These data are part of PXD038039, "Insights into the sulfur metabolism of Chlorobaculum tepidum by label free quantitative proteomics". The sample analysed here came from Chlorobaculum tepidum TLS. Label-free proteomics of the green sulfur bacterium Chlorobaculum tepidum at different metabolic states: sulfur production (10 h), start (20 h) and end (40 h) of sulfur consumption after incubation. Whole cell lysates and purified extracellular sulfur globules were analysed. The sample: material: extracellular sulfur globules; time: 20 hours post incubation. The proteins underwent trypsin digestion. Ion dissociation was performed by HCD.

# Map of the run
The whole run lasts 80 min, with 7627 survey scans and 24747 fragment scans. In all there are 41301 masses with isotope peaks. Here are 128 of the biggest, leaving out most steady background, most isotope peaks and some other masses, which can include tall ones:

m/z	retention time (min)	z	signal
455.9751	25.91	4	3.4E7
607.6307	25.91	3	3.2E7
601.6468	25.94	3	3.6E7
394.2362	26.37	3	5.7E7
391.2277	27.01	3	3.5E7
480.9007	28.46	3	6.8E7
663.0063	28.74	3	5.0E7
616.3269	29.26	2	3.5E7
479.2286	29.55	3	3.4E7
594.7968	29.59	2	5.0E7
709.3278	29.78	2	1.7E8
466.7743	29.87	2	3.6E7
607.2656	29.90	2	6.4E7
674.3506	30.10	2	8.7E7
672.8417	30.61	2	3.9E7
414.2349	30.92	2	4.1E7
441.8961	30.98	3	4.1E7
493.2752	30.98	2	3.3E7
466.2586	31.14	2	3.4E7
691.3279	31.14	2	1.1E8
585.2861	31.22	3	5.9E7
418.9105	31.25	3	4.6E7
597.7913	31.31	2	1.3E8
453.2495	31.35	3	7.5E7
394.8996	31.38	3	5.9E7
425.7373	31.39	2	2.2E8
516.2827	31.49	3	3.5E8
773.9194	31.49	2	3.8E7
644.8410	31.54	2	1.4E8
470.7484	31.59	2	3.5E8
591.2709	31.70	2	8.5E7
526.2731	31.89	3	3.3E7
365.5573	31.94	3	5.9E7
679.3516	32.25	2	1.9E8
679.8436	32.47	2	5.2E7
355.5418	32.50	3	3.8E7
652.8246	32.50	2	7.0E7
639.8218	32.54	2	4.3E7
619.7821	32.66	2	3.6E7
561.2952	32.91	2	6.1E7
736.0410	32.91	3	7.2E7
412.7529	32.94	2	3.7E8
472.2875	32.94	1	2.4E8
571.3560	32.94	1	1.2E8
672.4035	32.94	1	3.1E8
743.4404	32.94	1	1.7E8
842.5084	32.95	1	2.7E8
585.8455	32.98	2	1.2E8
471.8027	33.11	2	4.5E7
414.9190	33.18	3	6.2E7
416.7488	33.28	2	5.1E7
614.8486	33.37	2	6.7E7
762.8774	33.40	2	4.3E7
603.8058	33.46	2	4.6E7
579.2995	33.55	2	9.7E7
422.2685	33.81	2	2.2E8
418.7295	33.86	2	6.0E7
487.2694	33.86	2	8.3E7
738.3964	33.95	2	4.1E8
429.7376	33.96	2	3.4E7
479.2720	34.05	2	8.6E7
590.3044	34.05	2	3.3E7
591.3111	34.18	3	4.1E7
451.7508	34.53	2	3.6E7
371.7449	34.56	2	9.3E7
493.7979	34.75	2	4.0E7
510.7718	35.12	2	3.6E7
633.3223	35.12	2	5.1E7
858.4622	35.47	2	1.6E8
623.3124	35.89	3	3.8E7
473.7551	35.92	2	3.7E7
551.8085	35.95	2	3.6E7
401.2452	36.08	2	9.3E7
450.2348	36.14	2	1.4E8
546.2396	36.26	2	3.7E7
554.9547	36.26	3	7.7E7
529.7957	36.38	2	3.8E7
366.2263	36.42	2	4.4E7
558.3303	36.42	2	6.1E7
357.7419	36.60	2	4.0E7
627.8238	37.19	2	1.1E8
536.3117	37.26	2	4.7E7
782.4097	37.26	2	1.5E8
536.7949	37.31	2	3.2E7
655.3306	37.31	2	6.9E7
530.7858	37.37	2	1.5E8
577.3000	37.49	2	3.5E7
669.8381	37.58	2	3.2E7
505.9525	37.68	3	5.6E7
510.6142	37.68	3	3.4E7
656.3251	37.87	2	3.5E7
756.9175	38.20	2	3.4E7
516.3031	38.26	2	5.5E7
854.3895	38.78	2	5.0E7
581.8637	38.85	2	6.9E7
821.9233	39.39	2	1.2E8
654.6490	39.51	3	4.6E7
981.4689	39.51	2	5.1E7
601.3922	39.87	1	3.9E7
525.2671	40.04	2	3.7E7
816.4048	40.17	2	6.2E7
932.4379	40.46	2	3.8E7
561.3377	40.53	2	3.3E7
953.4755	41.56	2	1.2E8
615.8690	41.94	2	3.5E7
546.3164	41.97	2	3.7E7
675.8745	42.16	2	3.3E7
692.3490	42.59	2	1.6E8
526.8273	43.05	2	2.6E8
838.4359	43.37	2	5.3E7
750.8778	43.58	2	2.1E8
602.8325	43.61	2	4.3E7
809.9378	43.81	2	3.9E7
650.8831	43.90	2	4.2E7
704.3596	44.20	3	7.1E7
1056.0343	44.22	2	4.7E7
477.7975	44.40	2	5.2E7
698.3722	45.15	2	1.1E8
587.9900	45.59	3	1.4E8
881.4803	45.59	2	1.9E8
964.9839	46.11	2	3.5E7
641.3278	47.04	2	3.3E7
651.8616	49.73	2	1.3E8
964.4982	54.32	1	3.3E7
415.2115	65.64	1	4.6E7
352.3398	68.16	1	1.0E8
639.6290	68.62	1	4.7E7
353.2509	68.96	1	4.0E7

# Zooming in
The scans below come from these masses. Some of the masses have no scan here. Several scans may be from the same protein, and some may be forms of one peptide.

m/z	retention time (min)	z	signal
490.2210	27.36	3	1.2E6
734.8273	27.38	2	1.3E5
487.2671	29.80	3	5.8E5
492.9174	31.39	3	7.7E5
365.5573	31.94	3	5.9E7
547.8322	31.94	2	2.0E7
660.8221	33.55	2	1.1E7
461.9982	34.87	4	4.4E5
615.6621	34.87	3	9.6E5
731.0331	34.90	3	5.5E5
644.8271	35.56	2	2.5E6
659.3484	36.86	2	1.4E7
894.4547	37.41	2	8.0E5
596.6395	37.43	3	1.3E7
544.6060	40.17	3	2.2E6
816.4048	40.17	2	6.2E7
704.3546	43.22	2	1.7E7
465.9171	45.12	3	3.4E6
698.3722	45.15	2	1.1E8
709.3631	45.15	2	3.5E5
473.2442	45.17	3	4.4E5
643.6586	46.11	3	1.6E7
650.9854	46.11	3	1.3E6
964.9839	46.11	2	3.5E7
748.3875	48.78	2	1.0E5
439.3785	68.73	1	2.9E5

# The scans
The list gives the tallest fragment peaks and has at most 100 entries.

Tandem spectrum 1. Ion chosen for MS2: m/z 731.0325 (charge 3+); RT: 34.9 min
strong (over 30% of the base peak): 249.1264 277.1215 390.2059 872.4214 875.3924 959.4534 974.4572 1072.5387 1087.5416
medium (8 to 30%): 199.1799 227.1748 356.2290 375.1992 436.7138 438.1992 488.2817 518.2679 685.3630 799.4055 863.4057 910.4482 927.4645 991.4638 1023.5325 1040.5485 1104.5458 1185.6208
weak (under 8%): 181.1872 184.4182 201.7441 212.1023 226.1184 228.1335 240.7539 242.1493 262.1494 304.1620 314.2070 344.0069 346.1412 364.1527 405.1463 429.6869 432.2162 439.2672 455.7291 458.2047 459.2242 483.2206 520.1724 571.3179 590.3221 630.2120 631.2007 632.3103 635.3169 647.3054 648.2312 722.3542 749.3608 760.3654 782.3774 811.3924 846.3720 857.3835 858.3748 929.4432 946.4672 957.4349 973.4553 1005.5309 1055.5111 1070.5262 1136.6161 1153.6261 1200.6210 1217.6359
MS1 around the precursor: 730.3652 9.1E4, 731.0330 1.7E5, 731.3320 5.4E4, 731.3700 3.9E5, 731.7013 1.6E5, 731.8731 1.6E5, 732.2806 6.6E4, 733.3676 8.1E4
Interpretation: KVQM(+15.99)EQDVLLQNNM(+15.99)LAER (almost certain)
Peak labels: 304.1620 = y2, 356.2290 = b3, 375.1992 = y3, 405.1463 = internal QM(+15.99)E, 429.6869 = b7-NH3++, 438.1992 = b7++, 439.2672 = b4-CH4SO, 488.2817 = y4, 520.1724 = internal M(+15.99)EQD, 571.3179 = y5-CH4SO, 632.3103 = b5, 635.3169 = y5, 685.3630 = y6-CH4SO, 749.3608 = y6, 760.3654 = b6, 799.4055 = y7-CH4SO, 811.3924 = b7-CH4SO, 846.3720 = y7-NH3, 857.3835 = b7-H2O, 858.3748 = b7-NH3, 863.4057 = y7, 875.3924 = b7, 927.4645 = y8-CH4SO, 946.4672 = a8, 957.4349 = b8-NH3, 973.4553 = y8-H2O, 974.4572 = b8, 991.4638 = y8, 1040.5485 = y9-CH4SO, 1070.5262 = b9-NH3, 1087.5416 = b9, 1104.5458 = y9, 1153.6261 = y10-CH4SO, 1200.6210 = b10, 1217.6359 = y10

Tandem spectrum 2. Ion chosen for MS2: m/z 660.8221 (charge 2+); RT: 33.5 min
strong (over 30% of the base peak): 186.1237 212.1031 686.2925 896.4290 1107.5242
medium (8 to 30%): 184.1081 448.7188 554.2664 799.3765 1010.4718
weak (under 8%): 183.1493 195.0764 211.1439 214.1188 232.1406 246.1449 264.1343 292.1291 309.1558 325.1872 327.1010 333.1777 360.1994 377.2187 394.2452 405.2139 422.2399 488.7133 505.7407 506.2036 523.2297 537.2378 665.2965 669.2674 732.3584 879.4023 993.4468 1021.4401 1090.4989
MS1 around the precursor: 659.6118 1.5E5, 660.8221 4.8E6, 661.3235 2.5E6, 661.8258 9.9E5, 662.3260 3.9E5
Interpretation: NVPNPIYM(+31.99)QGR (highly likely)
Peak labels: 183.1493 = internal PI-CO, 184.1081 = internal PN-CO, 186.1237 = a2, 211.1439 = internal PI, 212.1031 = internal PN, 214.1188 = b2, 232.1406 = y2, 309.1558 = internal PNP, 325.1872 = internal NPI, 327.1010 = internal YM(+31.99), 360.1994 = y3, 422.2399 = internal PNPI, 448.7188 = y7++, 505.7407 = y8++, 506.2036 = y4-NH3, 523.2297 = y4, 537.2378 = internal PIYM(+31.99), 554.2664 = y9++, 665.2965 = internal PIYM(+31.99)Q, 669.2674 = y5-NH3, 686.2925 = y5, 799.3765 = y6, 879.4023 = y7-NH3, 896.4290 = y7, 993.4468 = y8-NH3, 1010.4718 = y8, 1090.4989 = y9-NH3, 1107.5242 = y9

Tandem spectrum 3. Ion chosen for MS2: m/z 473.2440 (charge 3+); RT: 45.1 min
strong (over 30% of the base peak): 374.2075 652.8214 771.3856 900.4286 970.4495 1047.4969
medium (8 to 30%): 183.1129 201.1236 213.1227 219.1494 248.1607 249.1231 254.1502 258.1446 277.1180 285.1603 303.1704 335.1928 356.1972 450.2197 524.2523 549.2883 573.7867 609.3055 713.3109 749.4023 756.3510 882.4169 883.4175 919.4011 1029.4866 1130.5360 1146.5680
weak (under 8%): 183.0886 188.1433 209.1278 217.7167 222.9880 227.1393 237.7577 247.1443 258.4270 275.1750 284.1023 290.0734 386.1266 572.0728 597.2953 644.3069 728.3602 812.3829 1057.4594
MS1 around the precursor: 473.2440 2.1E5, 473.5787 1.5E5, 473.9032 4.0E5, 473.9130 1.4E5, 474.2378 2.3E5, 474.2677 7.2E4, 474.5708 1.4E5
Interpretation: ISAVFESIVDSTK with a sodium ion in place of a proton (+21.982 Da) (unlocalised) (highly likely)
Peak labels: 183.1129 = b2-H2O, 201.1236 = b2, 219.1494 = internal VF-CO, 247.1443 = internal VF, 248.1607 = y2, 254.1502 = b3-H2O, 258.1446 = internal SAV, 335.1928 = y3, 450.2197 = y4, 524.2523 = y9++, 549.2883 = y5, 573.7867 = y10++, 609.3055 = y11++, 644.3069 = y12-NH3++, 652.8214 = y12++, 728.3602 = a7, 749.4023 = y7, 756.3510 = b7, 882.4169 = y8-H2O, 883.4175 = y8-H2O M+1, 900.4286 = y8, 1029.4866 = y9-H2O, 1047.4969 = y9, 1146.5680 = y10

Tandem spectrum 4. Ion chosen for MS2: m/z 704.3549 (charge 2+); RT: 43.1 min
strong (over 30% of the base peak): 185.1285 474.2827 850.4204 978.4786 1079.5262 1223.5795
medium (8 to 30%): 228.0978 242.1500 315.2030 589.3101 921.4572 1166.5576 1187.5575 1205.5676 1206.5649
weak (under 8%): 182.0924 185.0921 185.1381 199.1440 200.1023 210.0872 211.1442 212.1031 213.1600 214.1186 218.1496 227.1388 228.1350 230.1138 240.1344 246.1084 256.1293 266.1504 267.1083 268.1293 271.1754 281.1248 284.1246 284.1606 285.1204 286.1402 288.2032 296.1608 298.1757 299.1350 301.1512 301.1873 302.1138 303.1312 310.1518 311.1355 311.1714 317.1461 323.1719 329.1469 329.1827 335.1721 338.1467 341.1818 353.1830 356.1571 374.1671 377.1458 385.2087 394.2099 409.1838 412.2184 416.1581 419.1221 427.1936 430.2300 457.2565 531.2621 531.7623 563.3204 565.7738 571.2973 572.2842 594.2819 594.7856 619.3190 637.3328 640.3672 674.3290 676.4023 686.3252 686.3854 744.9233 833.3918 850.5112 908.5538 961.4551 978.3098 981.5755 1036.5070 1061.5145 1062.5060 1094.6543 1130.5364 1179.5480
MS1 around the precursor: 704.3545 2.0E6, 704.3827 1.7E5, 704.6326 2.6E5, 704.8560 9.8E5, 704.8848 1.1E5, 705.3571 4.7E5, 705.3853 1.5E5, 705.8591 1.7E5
Interpretation: AIGSTGAFNDWIR (almost certain)
Peak labels: 185.1285 = b2, 212.1031 = internal TGA-H2O, 228.0978 = internal GST-H2O, 230.1138 = internal TGA, 242.1500 = b3, 246.1084 = internal GST, 271.1754 = y2-NH3, 288.2032 = y2, 301.1873 = a4, 302.1138 = internal DW, 303.1312 = internal GSTG, 311.1714 = b4-H2O, 317.1461 = internal STGA, 329.1827 = b4, 377.1458 = internal FND, 412.2184 = b5-H2O, 416.1581 = internal NDW, 430.2300 = b5, 457.2565 = y3-NH3, 474.2827 = y3, 531.2621 = y9-H2O++, 531.7623 = y9-H2O++ M+1, 571.2973 = y4-H2O, 572.2842 = y4-NH3, 589.3101 = y4, 686.3252 = y5-NH3, 833.3918 = y6-NH3, 850.4204 = y6, 921.4572 = y7, 961.4551 = y8-NH3, 978.4786 = y8, 1061.5145 = y9-H2O, 1062.5060 = y9-NH3, 1079.5262 = y9, 1166.5576 = y10, 1205.5676 = y11-H2O, 1206.5649 = y11-NH3, 1223.5795 = y11

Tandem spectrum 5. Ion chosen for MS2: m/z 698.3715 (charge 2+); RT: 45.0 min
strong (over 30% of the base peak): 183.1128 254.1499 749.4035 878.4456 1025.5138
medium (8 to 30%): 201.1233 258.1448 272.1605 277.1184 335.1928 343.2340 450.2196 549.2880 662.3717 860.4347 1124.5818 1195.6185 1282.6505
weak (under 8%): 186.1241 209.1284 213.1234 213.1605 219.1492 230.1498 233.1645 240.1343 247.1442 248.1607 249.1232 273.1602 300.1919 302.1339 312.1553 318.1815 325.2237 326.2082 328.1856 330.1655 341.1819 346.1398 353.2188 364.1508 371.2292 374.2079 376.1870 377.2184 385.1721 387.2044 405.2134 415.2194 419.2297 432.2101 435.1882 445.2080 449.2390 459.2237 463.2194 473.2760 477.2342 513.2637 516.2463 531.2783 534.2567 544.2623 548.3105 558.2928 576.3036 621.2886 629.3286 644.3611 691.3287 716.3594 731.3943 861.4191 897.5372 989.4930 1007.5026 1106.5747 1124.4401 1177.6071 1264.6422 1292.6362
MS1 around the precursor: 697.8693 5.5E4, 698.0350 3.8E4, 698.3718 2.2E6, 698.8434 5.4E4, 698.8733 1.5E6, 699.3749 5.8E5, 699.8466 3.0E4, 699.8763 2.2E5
Compared with scan 3, the neutral mass is about 21.98 Da lighter. Shared peaks include scan 3's b2, y2, y3, y4, y5 and y7. Moved by the same mass, divided by the ion's charge: scan 3's y8 to 878.4456, y9 to 1025.5138, y9++ to 513.2637, y10 to 1124.5818.
Interpretation: ISAVFESIVDSTK (almost certain)
Peak labels: 183.1128 = b2-H2O, 201.1233 = b2, 213.1605 = internal IV, 219.1492 = internal VF-CO, 230.1498 = y2-H2O, 240.1343 = internal SAV-H2O, 247.1442 = internal VF, 248.1607 = y2, 249.1232 = internal FE-CO, 254.1499 = b3-H2O, 258.1448 = internal SAV, 272.1605 = b3, 277.1184 = internal FE, 300.1919 = internal SIV, 302.1339 = internal VDS, 312.1553 = internal ESI-H2O, 318.1815 = internal AVF, 328.1856 = internal IVD, 330.1655 = internal ESI, 335.1928 = y3, 343.2340 = a4, 346.1398 = internal FES-H2O, 353.2188 = b4-H2O, 364.1508 = internal FES, 371.2292 = b4, 376.1870 = internal VFE, 405.2134 = internal SAVF, 415.2194 = internal SIVD, 432.2101 = y4-H2O, 450.2196 = y4, 463.2194 = internal VFES, 477.2342 = internal FESI, 513.2637 = y9++, 531.2783 = y5-H2O, 549.2880 = y5, 629.3286 = b6-H2O, 644.3611 = y6-H2O, 662.3717 = y6, 716.3594 = b7-H2O, 731.3943 = y7-H2O, 749.4035 = y7, 860.4347 = y8-H2O, 861.4191 = y8-NH3, 878.4456 = y8, 1007.5026 = y9-H2O, 1025.5138 = y9, 1106.5747 = y10-H2O, 1124.5818 = y10, 1177.6071 = y11-H2O, 1195.6185 = y11, 1264.6422 = y12-H2O, 1282.6505 = y12

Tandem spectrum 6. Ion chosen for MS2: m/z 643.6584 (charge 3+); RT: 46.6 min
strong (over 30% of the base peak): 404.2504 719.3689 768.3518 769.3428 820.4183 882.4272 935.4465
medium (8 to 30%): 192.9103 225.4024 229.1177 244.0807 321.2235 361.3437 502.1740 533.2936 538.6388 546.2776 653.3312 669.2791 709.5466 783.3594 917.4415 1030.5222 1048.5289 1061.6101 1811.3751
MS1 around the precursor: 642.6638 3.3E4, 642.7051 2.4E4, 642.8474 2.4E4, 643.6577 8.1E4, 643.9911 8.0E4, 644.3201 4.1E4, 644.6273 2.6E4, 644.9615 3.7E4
Interpretation: VPLDNNDLIDTWEGTVK (almost certain)
Peak labels: 229.1177 = internal LD, 404.2504 = y4, 533.2936 = y5, 653.3312 = b6, 669.2791 = internal PLDNND, 719.3689 = y6, 768.3518 = b7, 820.4183 = y7, 917.4415 = y8-H2O, 935.4465 = y8, 1030.5222 = y9-H2O, 1048.5289 = y9

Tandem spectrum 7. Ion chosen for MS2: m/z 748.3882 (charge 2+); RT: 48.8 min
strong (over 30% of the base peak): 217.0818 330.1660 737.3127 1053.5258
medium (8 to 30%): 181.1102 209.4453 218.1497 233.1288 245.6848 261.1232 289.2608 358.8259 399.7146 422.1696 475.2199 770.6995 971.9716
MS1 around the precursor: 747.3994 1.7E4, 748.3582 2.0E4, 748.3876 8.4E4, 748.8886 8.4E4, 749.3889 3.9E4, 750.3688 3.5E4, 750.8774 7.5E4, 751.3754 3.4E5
Interpretation: TDLLPYVDFDVAK (highly likely)
Peak labels: 217.0818 = b2, 218.1497 = y2, 233.1288 = internal PY-CO, 261.1232 = internal PY, 330.1660 = b3, 475.2199 = internal PYVD, 737.3127 = internal PYVDFD, 1053.5258 = y9

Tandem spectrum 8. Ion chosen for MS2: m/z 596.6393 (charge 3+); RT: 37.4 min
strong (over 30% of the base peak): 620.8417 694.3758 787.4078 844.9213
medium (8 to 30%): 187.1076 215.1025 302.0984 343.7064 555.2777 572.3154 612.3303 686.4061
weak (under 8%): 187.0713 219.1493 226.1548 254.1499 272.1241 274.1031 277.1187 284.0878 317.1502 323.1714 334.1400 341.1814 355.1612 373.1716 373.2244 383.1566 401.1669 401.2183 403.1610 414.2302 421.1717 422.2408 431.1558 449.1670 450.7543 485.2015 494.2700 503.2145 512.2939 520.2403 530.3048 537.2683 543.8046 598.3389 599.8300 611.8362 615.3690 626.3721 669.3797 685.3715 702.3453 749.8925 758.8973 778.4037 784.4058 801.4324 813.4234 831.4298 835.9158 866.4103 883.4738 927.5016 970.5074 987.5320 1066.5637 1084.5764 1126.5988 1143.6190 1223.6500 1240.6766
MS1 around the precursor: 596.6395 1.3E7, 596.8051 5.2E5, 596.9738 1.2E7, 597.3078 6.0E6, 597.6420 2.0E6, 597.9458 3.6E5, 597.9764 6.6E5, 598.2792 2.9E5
Interpretation: VDGEFPGVSVDAGGGLRR (almost certain)
Peak labels: 187.0713 = internal GE, 187.1076 = a2, 215.1025 = b2, 254.1499 = internal PGV, 272.1241 = b3, 277.1187 = internal EF, 284.0878 = internal DGE-H2O, 302.0984 = internal DGE, 334.1400 = internal GEF, 341.1814 = internal PGVS, 343.7064 = y7++, 373.1716 = a4, 383.1566 = b4-H2O, 401.1669 = b4, 401.2183 = y8++, 449.1670 = internal DGEF, 450.7543 = y9++, 494.2700 = y10++, 543.8046 = y11++, 555.2777 = internal PGVSVD, 572.3154 = y12++, 598.3389 = y6-NH3, 611.8362 = y13-H2O++, 612.3303 = y13-NH3++, 615.3690 = y6, 620.8417 = y13++, 669.3797 = y7-NH3, 685.3715 = y14-H2O++, 686.4061 = y7, 694.3758 = y14++, 749.8925 = y15-H2O++, 758.8973 = y15++, 778.4037 = y16-H2O++, 784.4058 = y8-NH3, 787.4078 = y16++, 801.4324 = y8, 835.9158 = y17-H2O++, 844.9213 = y17++, 883.4738 = y9-NH3, 970.5074 = y10-NH3, 987.5320 = y10, 1126.5988 = y12-NH3, 1143.6190 = y12, 1223.6500 = y13-NH3, 1240.6766 = y13

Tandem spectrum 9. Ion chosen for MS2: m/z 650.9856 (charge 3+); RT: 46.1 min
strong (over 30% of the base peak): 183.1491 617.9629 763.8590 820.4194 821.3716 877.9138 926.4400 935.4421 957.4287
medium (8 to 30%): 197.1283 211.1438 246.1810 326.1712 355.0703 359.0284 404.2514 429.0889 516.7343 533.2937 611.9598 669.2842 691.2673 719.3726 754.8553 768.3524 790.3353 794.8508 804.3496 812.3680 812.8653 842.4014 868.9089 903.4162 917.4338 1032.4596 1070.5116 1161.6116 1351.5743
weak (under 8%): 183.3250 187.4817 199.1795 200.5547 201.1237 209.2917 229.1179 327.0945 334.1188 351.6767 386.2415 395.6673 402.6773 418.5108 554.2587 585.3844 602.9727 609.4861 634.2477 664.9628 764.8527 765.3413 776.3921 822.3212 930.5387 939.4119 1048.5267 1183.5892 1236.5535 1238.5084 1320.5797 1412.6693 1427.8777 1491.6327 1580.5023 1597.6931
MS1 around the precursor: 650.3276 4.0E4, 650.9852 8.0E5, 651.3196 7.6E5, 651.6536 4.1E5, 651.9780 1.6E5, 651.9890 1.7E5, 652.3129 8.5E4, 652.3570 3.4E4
Against scan 6, this peptide measures about 21.98 Da heavier. Shared peaks include scan 6's y4, y5, y6, y7, y8 and y9. Shifted by that mass: that scan's b7 to 790.3353.
Interpretation: VPLDNNDLIDTWEGTVK, carrying a sodium ion in place of a proton (+21.982 Da) at an undetermined site (highly likely)
Peak labels: 183.1491 = internal PL-CO, 197.1283 = b2, 201.1237 = internal TV, 211.1438 = internal PL, 229.1179 = internal LD, 246.1810 = y2, 326.1712 = internal PLD, 351.6767 = y6-NH3++, 386.2415 = y4-H2O, 404.2514 = y4, 533.2937 = y5, 554.2587 = internal PLDNN, 617.9629 = y16+++, 691.2673 = internal PLDNND(+21.98), 719.3726 = y6, 754.8553 = y13-H2O++, 763.8590 = y13++, 790.3353 = b7, 812.3680 = y14-H2O++, 812.8653 = y14-NH3++, 820.4194 = y7, 821.3716 = y14++, 868.9089 = y15-H2O++, 877.9138 = y15++, 903.4162 = b8, 917.4338 = y8-H2O, 926.4400 = y16++, 935.4421 = y8, 1048.5267 = y9, 1161.6116 = y10, 1412.6693 = y12

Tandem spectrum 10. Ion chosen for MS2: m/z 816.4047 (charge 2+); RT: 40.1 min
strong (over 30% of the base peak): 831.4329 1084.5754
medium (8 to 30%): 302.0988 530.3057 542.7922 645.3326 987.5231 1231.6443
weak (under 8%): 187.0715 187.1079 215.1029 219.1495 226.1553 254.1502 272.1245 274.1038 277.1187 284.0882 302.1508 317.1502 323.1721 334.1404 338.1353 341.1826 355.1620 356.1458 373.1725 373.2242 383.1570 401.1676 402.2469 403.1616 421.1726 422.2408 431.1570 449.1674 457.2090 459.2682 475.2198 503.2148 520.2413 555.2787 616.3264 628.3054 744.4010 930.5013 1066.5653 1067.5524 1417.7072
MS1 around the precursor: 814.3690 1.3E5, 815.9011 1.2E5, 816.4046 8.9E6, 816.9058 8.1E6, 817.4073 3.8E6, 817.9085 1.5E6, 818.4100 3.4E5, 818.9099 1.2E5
Compared with scan 8, the neutral mass is about 156.10 Da lighter. The peaks in common include that scan's b2, b3 and b4. Shifted by that mass: that scan's y6 to 459.2682 (y5 here), y7 to 530.3057 (y6 here), y8 to 645.3326 (y7 here), y10 to 831.4329 (y9 here), y12 to 987.5231 (y11 here).
Interpretation: VDGEFPGVSVDAGGGLR (almost certain)
Peak labels: 187.0715 = internal GE, 187.1079 = a2, 215.1029 = b2, 254.1502 = internal PGV, 272.1245 = b3, 277.1187 = internal EF, 284.0882 = internal DGE-H2O, 302.0988 = internal DGE, 302.1508 = internal FPG, 334.1404 = internal GEF, 341.1826 = internal PGVS, 373.1725 = a4, 383.1570 = b4-H2O, 401.1676 = b4, 402.2469 = y4, 449.1674 = internal DGEF, 459.2682 = y5, 530.3057 = y6, 542.7922 = y12++, 555.2787 = internal PGVSVD, 616.3264 = y13++, 628.3054 = y7-NH3, 645.3326 = y7, 744.4010 = y8, 831.4329 = y9, 930.5013 = y10, 987.5231 = y11, 1066.5653 = y12-H2O, 1067.5524 = y12-NH3, 1084.5754 = y12, 1231.6443 = y13, 1417.7072 = y15

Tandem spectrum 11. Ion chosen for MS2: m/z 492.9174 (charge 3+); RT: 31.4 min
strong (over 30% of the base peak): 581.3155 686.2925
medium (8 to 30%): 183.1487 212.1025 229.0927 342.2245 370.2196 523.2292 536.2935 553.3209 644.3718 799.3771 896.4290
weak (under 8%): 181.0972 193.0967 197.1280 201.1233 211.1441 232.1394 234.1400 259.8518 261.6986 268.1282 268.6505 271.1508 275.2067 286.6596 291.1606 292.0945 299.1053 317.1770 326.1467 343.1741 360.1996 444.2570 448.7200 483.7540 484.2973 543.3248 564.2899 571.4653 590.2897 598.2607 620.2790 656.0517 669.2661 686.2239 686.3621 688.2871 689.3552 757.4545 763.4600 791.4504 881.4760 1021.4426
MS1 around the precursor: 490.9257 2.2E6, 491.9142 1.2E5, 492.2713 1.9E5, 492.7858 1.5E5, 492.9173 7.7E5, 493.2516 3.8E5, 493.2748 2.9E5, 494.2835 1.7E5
Compared with scan 2, this peptide measures about 156.10 Da heavier. Recurring here: that scan's y2, y3, y4, y5, y6, y7 and y7++. Shifted by that mass: that scan's b2 to 370.2196 (b3 here).
Interpretation: RNVPNPIYM(+31.99)QGR (highly likely)
Peak labels: 183.1487 = internal PI-CO, 197.1280 = internal VP, 211.1441 = internal PI, 212.1025 = internal PN, 232.1394 = y2, 234.1400 = b4++, 271.1508 = b2, 291.1606 = b5++, 292.0945 = internal M(+31.99)Q, 342.2245 = a3, 343.1741 = y3-NH3, 360.1996 = y3, 370.2196 = b3, 448.7200 = y7++, 523.2292 = y4, 553.3209 = a5, 564.2899 = b5-NH3, 581.3155 = b5, 669.2661 = y5-NH3, 686.2925 = y5, 763.4600 = a7, 791.4504 = b7, 799.3771 = y6, 896.4290 = y7

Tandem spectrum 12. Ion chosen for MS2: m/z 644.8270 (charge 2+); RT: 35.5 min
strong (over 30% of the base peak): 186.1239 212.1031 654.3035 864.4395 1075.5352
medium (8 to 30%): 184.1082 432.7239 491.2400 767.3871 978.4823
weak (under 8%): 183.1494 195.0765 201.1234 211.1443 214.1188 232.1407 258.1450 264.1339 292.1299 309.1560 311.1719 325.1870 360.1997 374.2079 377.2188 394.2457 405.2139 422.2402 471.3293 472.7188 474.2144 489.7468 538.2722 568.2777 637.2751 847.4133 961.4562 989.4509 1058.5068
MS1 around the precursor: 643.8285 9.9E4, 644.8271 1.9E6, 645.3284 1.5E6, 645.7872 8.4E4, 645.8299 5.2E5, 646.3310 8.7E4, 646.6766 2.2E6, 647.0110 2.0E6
Relative to scan 2, the neutral mass is about 31.99 Da lighter. The peaks in common include that scan's b2, y2 and y3. Moved by the same mass, divided by the ion's charge: that scan's y4 to 491.2400, y5 to 654.3035, y6 to 767.3871, y7 to 864.4395, y7++ to 432.7239.
Interpretation: NVPNPIYMQGR (almost certain)
Peak labels: 183.1494 = internal PI-CO, 184.1082 = internal PN-CO, 186.1239 = a2, 211.1443 = internal PI, 212.1031 = internal PN, 214.1188 = b2, 232.1407 = y2, 309.1560 = internal PNP, 311.1719 = b3, 325.1870 = internal NPI, 360.1997 = y3, 374.2079 = internal PIY, 422.2402 = internal PNPI, 432.7239 = y7++, 474.2144 = y4-NH3, 489.7468 = y8++, 491.2400 = y4, 538.2722 = y9++, 637.2751 = y5-NH3, 654.3035 = y5, 767.3871 = y6, 847.4133 = y7-NH3, 864.4395 = y7, 961.4562 = y8-NH3, 978.4823 = y8, 1058.5068 = y9-NH3, 1075.5352 = y9

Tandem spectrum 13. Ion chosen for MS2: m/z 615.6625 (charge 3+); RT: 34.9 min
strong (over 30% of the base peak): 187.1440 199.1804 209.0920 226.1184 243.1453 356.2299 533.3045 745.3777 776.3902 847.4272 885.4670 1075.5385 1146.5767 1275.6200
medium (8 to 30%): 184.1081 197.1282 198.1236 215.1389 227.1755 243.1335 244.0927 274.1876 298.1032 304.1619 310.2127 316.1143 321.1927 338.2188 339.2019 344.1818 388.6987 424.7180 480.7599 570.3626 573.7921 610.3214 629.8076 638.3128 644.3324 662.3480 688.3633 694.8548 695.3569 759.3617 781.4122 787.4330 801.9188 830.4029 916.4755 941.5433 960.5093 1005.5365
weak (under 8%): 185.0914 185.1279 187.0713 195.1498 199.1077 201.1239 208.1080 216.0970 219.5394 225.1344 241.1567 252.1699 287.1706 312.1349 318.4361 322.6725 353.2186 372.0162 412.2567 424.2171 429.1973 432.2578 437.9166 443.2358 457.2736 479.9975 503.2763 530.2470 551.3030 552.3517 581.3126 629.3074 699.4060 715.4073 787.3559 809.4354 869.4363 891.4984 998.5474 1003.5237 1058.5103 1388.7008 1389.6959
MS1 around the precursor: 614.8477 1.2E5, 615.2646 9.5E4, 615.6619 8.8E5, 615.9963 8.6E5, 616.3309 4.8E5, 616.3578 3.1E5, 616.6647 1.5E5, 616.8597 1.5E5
Interpretation: NKLTIEADIANETKER (almost certain)
Peak labels: 185.1279 = internal IA, 187.0713 = internal AD, 187.1440 = internal LT-CO, 197.1282 = internal LT-H2O, 215.1389 = internal LT, 216.0970 = internal NE-CO, 225.1344 = b2-H2O, 226.1184 = b2-NH3, 243.1335 = internal IE, 243.1453 = b2, 244.0927 = internal NE, 298.1032 = internal EAD-H2O, 304.1619 = y2, 316.1143 = internal EAD, 322.6725 = y5-H2O++, 338.2188 = b3-H2O, 339.2019 = b3-NH3, 344.1818 = internal TIE, 356.2299 = b3, 388.6987 = y6++, 424.2171 = y7++, 429.1973 = internal IEAD, 432.2578 = y3, 443.2358 = b8++, 457.2736 = b4, 480.7599 = y8++, 533.3045 = y4, 552.3517 = b5-H2O, 570.3626 = b5, 573.7921 = y10++, 629.3074 = y11-H2O++, 629.8076 = y11-H2O++ M+1, 638.3128 = y11++, 644.3324 = y5-H2O, 662.3480 = y5, 694.8548 = y12++, 695.3569 = y12++ M+1, 699.4060 = b6, 745.3777 = y13++, 759.3617 = y6-NH3, 776.3902 = y6, 801.9188 = y14++, 830.4029 = y7-NH3, 847.4272 = y7, 885.4670 = b8, 960.5093 = y8, 998.5474 = b9, 1058.5103 = y9-NH3, 1075.5385 = y9, 1146.5767 = y10, 1275.6200 = y11, 1388.7008 = y12, 1389.6959 = y12 M+1

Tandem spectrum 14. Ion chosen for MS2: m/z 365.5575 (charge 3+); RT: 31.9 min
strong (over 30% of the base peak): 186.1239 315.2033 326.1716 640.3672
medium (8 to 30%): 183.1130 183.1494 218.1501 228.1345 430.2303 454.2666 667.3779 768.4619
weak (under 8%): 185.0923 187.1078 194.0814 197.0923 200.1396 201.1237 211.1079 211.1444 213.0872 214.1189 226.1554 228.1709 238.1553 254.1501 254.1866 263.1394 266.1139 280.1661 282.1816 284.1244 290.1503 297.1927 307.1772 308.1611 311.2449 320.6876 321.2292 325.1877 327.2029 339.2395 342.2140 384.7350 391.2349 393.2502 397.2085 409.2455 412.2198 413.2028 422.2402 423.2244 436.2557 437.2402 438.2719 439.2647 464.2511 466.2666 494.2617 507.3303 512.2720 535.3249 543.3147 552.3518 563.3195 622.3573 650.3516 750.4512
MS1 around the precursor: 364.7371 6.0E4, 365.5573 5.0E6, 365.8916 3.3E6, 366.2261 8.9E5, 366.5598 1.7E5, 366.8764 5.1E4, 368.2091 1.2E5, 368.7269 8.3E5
Interpretation: LNVKPLDPAK (almost certain)
Peak labels: 183.1494 = internal PL-CO, 185.0923 = internal DP-CO, 186.1239 = internal NV-CO, 200.1396 = a2, 201.1237 = y2-NH3, 211.1079 = b2-NH3, 211.1444 = internal PL, 213.0872 = internal DP, 214.1189 = internal NV, 218.1501 = y2, 226.1554 = internal KP, 228.1345 = b2, 228.1709 = internal VK, 284.1244 = internal DPA, 297.1927 = y3-H2O, 315.2033 = y3, 320.6876 = y6++, 326.1716 = internal PLD, 327.2029 = b3, 339.2395 = internal KPL, 342.2140 = internal NVK, 384.7350 = y7++, 397.2085 = internal LDPA, 412.2198 = y4-H2O, 413.2028 = y4-NH3, 423.2244 = internal PLDP, 430.2303 = y4, 438.2719 = b4-NH3, 439.2647 = b8++, 454.2666 = internal KPLD, 466.2666 = b9-NH3++, 494.2617 = internal PLDPA, 535.3249 = b5-NH3, 543.3147 = y5, 552.3518 = b5, 622.3573 = y6-H2O, 640.3672 = y6, 750.4512 = y7-H2O, 768.4619 = y7

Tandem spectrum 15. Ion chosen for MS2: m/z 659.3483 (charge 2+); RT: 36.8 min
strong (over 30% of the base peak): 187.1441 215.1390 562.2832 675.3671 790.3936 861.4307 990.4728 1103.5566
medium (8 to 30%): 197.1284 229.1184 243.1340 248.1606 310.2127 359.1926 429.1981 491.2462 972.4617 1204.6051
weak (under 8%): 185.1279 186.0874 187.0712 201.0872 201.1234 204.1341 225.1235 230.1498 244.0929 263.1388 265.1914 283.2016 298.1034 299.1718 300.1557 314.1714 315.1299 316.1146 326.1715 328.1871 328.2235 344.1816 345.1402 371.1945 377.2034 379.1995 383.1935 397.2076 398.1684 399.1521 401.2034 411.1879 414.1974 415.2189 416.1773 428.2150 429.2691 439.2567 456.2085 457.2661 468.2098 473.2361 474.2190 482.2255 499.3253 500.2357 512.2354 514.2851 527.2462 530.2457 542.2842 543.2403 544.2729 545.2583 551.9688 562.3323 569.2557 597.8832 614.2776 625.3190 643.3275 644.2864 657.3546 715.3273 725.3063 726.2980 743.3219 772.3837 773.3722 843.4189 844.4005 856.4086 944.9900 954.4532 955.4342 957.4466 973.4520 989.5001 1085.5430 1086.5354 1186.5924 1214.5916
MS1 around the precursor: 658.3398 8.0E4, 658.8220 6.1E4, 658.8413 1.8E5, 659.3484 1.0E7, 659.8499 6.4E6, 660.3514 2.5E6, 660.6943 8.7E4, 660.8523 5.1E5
Interpretation: LTIEADIANETK (almost certain)
Peak labels: 185.1279 = internal IA, 186.0874 = internal AN, 187.0712 = internal AD, 187.1441 = a2, 197.1284 = b2-H2O, 201.0872 = internal EA, 201.1234 = internal DI-CO, 215.1390 = b2, 225.1235 = internal IE-H2O, 229.1184 = internal DI, 230.1498 = y2-H2O, 243.1340 = internal IE, 244.0929 = internal NE, 248.1606 = y2, 298.1034 = internal EAD-H2O, 299.1718 = internal IAN, 300.1557 = internal ADI, 310.2127 = b3-H2O, 314.1714 = internal IEA, 315.1299 = internal ANE, 316.1146 = internal EAD, 326.1715 = internal TIE-H2O, 328.2235 = b3, 344.1816 = internal TIE, 345.1402 = internal NET, 359.1926 = y3-H2O, 371.1945 = internal ADIA, 377.2034 = y3, 414.1974 = internal DIAN, 415.2189 = internal TIEA, 416.1773 = internal ANET, 428.2150 = internal IANE, 429.1981 = internal IEAD, 429.2691 = a4, 439.2567 = b4-H2O, 457.2661 = b4, 473.2361 = y4-H2O, 474.2190 = y4-NH3, 491.2462 = y4, 544.2729 = y5-H2O, 545.2583 = y5-NH3, 562.2832 = y5, 625.3190 = b6-H2O, 643.3275 = b6, 657.3546 = y6-H2O, 675.3671 = y6, 772.3837 = y7-H2O, 773.3722 = y7-NH3, 790.3936 = y7, 843.4189 = y8-H2O, 844.4005 = y8-NH3, 861.4307 = y8, 972.4617 = y9-H2O, 973.4520 = y9-NH3, 990.4728 = y9, 1085.5430 = y10-H2O, 1086.5354 = y10-NH3, 1103.5566 = y10, 1186.5924 = y11-H2O, 1204.6051 = y11

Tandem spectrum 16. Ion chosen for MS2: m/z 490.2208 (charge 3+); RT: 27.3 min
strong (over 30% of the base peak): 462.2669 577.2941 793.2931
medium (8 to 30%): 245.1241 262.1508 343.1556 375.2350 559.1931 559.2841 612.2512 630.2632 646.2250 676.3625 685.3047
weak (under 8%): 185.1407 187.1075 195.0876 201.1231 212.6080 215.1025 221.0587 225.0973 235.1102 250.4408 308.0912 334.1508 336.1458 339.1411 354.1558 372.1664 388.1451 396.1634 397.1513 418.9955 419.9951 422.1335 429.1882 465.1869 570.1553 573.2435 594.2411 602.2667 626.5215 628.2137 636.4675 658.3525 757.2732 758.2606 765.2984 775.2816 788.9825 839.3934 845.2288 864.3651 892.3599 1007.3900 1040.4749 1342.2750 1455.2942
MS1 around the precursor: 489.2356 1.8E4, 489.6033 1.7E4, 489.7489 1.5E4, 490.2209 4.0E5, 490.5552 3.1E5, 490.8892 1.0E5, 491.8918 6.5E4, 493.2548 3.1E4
Interpretation: FSHGGSGM(+31.99)VDSISR (highly likely)
Peak labels: 187.1075 = internal VD-CO, 195.0876 = internal HG, 201.1231 = internal SI, 215.1025 = internal VD, 221.0587 = internal GM(+31.99), 225.0973 = internal SH, 235.1102 = b2, 245.1241 = y2-NH3, 262.1508 = y2, 308.0912 = internal SGM(+31.99), 339.1411 = internal SHGG, 354.1558 = b3-H2O, 372.1664 = b3, 375.2350 = y3, 388.1451 = b8-H2O++, 397.1513 = b8++, 429.1882 = b4, 462.2669 = y4, 559.2841 = y5-H2O, 573.2435 = b6, 577.2941 = y5, 602.2667 = a7, 612.2512 = b7-H2O, 630.2632 = b7, 658.3525 = y6-H2O, 676.3625 = y6, 765.2984 = a8, 775.2816 = b8-H2O, 793.2931 = b8, 839.3934 = y7, 864.3651 = a9, 892.3599 = b9, 1007.3900 = b10, 1040.4749 = y10

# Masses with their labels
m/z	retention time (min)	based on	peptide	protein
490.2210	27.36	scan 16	FSHGGSGM(+31.99)VDSISR	fmoA
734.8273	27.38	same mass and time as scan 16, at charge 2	FSHGGSGM(+31.99)VDSISR	fmoA
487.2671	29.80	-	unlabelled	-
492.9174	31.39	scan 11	RNVPNPIYM(+31.99)QGR	fmoA
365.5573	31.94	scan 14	LNVKPLDPAK	fmoA
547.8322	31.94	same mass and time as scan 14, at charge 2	LNVKPLDPAK	fmoA
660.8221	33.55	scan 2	NVPNPIYM(+31.99)QGR	fmoA
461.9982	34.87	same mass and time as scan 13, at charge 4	NKLTIEADIANETKER	fmoA
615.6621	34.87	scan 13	NKLTIEADIANETKER	fmoA
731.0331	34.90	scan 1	KVQM(+15.99)EQDVLLQNNM(+15.99)LAER	hypB
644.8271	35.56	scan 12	NVPNPIYMQGR	fmoA
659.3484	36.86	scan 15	LTIEADIANETK	fmoA
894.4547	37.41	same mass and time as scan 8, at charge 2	VDGEFPGVSVDAGGGLRR	fmoA
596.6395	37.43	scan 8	VDGEFPGVSVDAGGGLRR	fmoA
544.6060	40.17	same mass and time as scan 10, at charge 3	VDGEFPGVSVDAGGGLR	fmoA
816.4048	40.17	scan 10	VDGEFPGVSVDAGGGLR	fmoA
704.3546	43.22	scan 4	AIGSTGAFNDWIR	fmoA
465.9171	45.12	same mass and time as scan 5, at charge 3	ISAVFESIVDSTK	fmoA
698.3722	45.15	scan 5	ISAVFESIVDSTK	fmoA
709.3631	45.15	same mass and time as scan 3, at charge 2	ISAVFESIVDSTK with a sodium ion in place of a proton (+21.982 Da); the site is not settled	fmoA
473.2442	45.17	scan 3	ISAVFESIVDSTK + a sodium ion in place of a proton (+21.982 Da) (site open)	fmoA
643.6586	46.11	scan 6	VPLDNNDLIDTWEGTVK	fmoA
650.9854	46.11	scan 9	VPLDNNDLIDTWEGTVK with a sodium ion in place of a proton (+21.982 Da); the site is not settled	fmoA
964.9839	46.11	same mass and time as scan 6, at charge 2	VPLDNNDLIDTWEGTVK	fmoA
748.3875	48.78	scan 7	TDLLPYVDFDVAK	hypB
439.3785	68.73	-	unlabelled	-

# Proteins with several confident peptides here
- Scans 1 and 7: 2 peptides of Hydrogenase accessory protein HypB (hypB, Q8KBI9). These scans cover residues 65-82 and 228-240 of its 279 residues.
- Scans 2, 3, 4, 5, 6, 8, 9, 10, 11, 12, 13, 14, 15 and 16: 11 peptides of Bacteriochlorophyll a protein (fmoA, Q46393). These scans cover residues 53-62, 67-95, 132-143, 152-181, 225-238 and 269-286 of its 366 residues.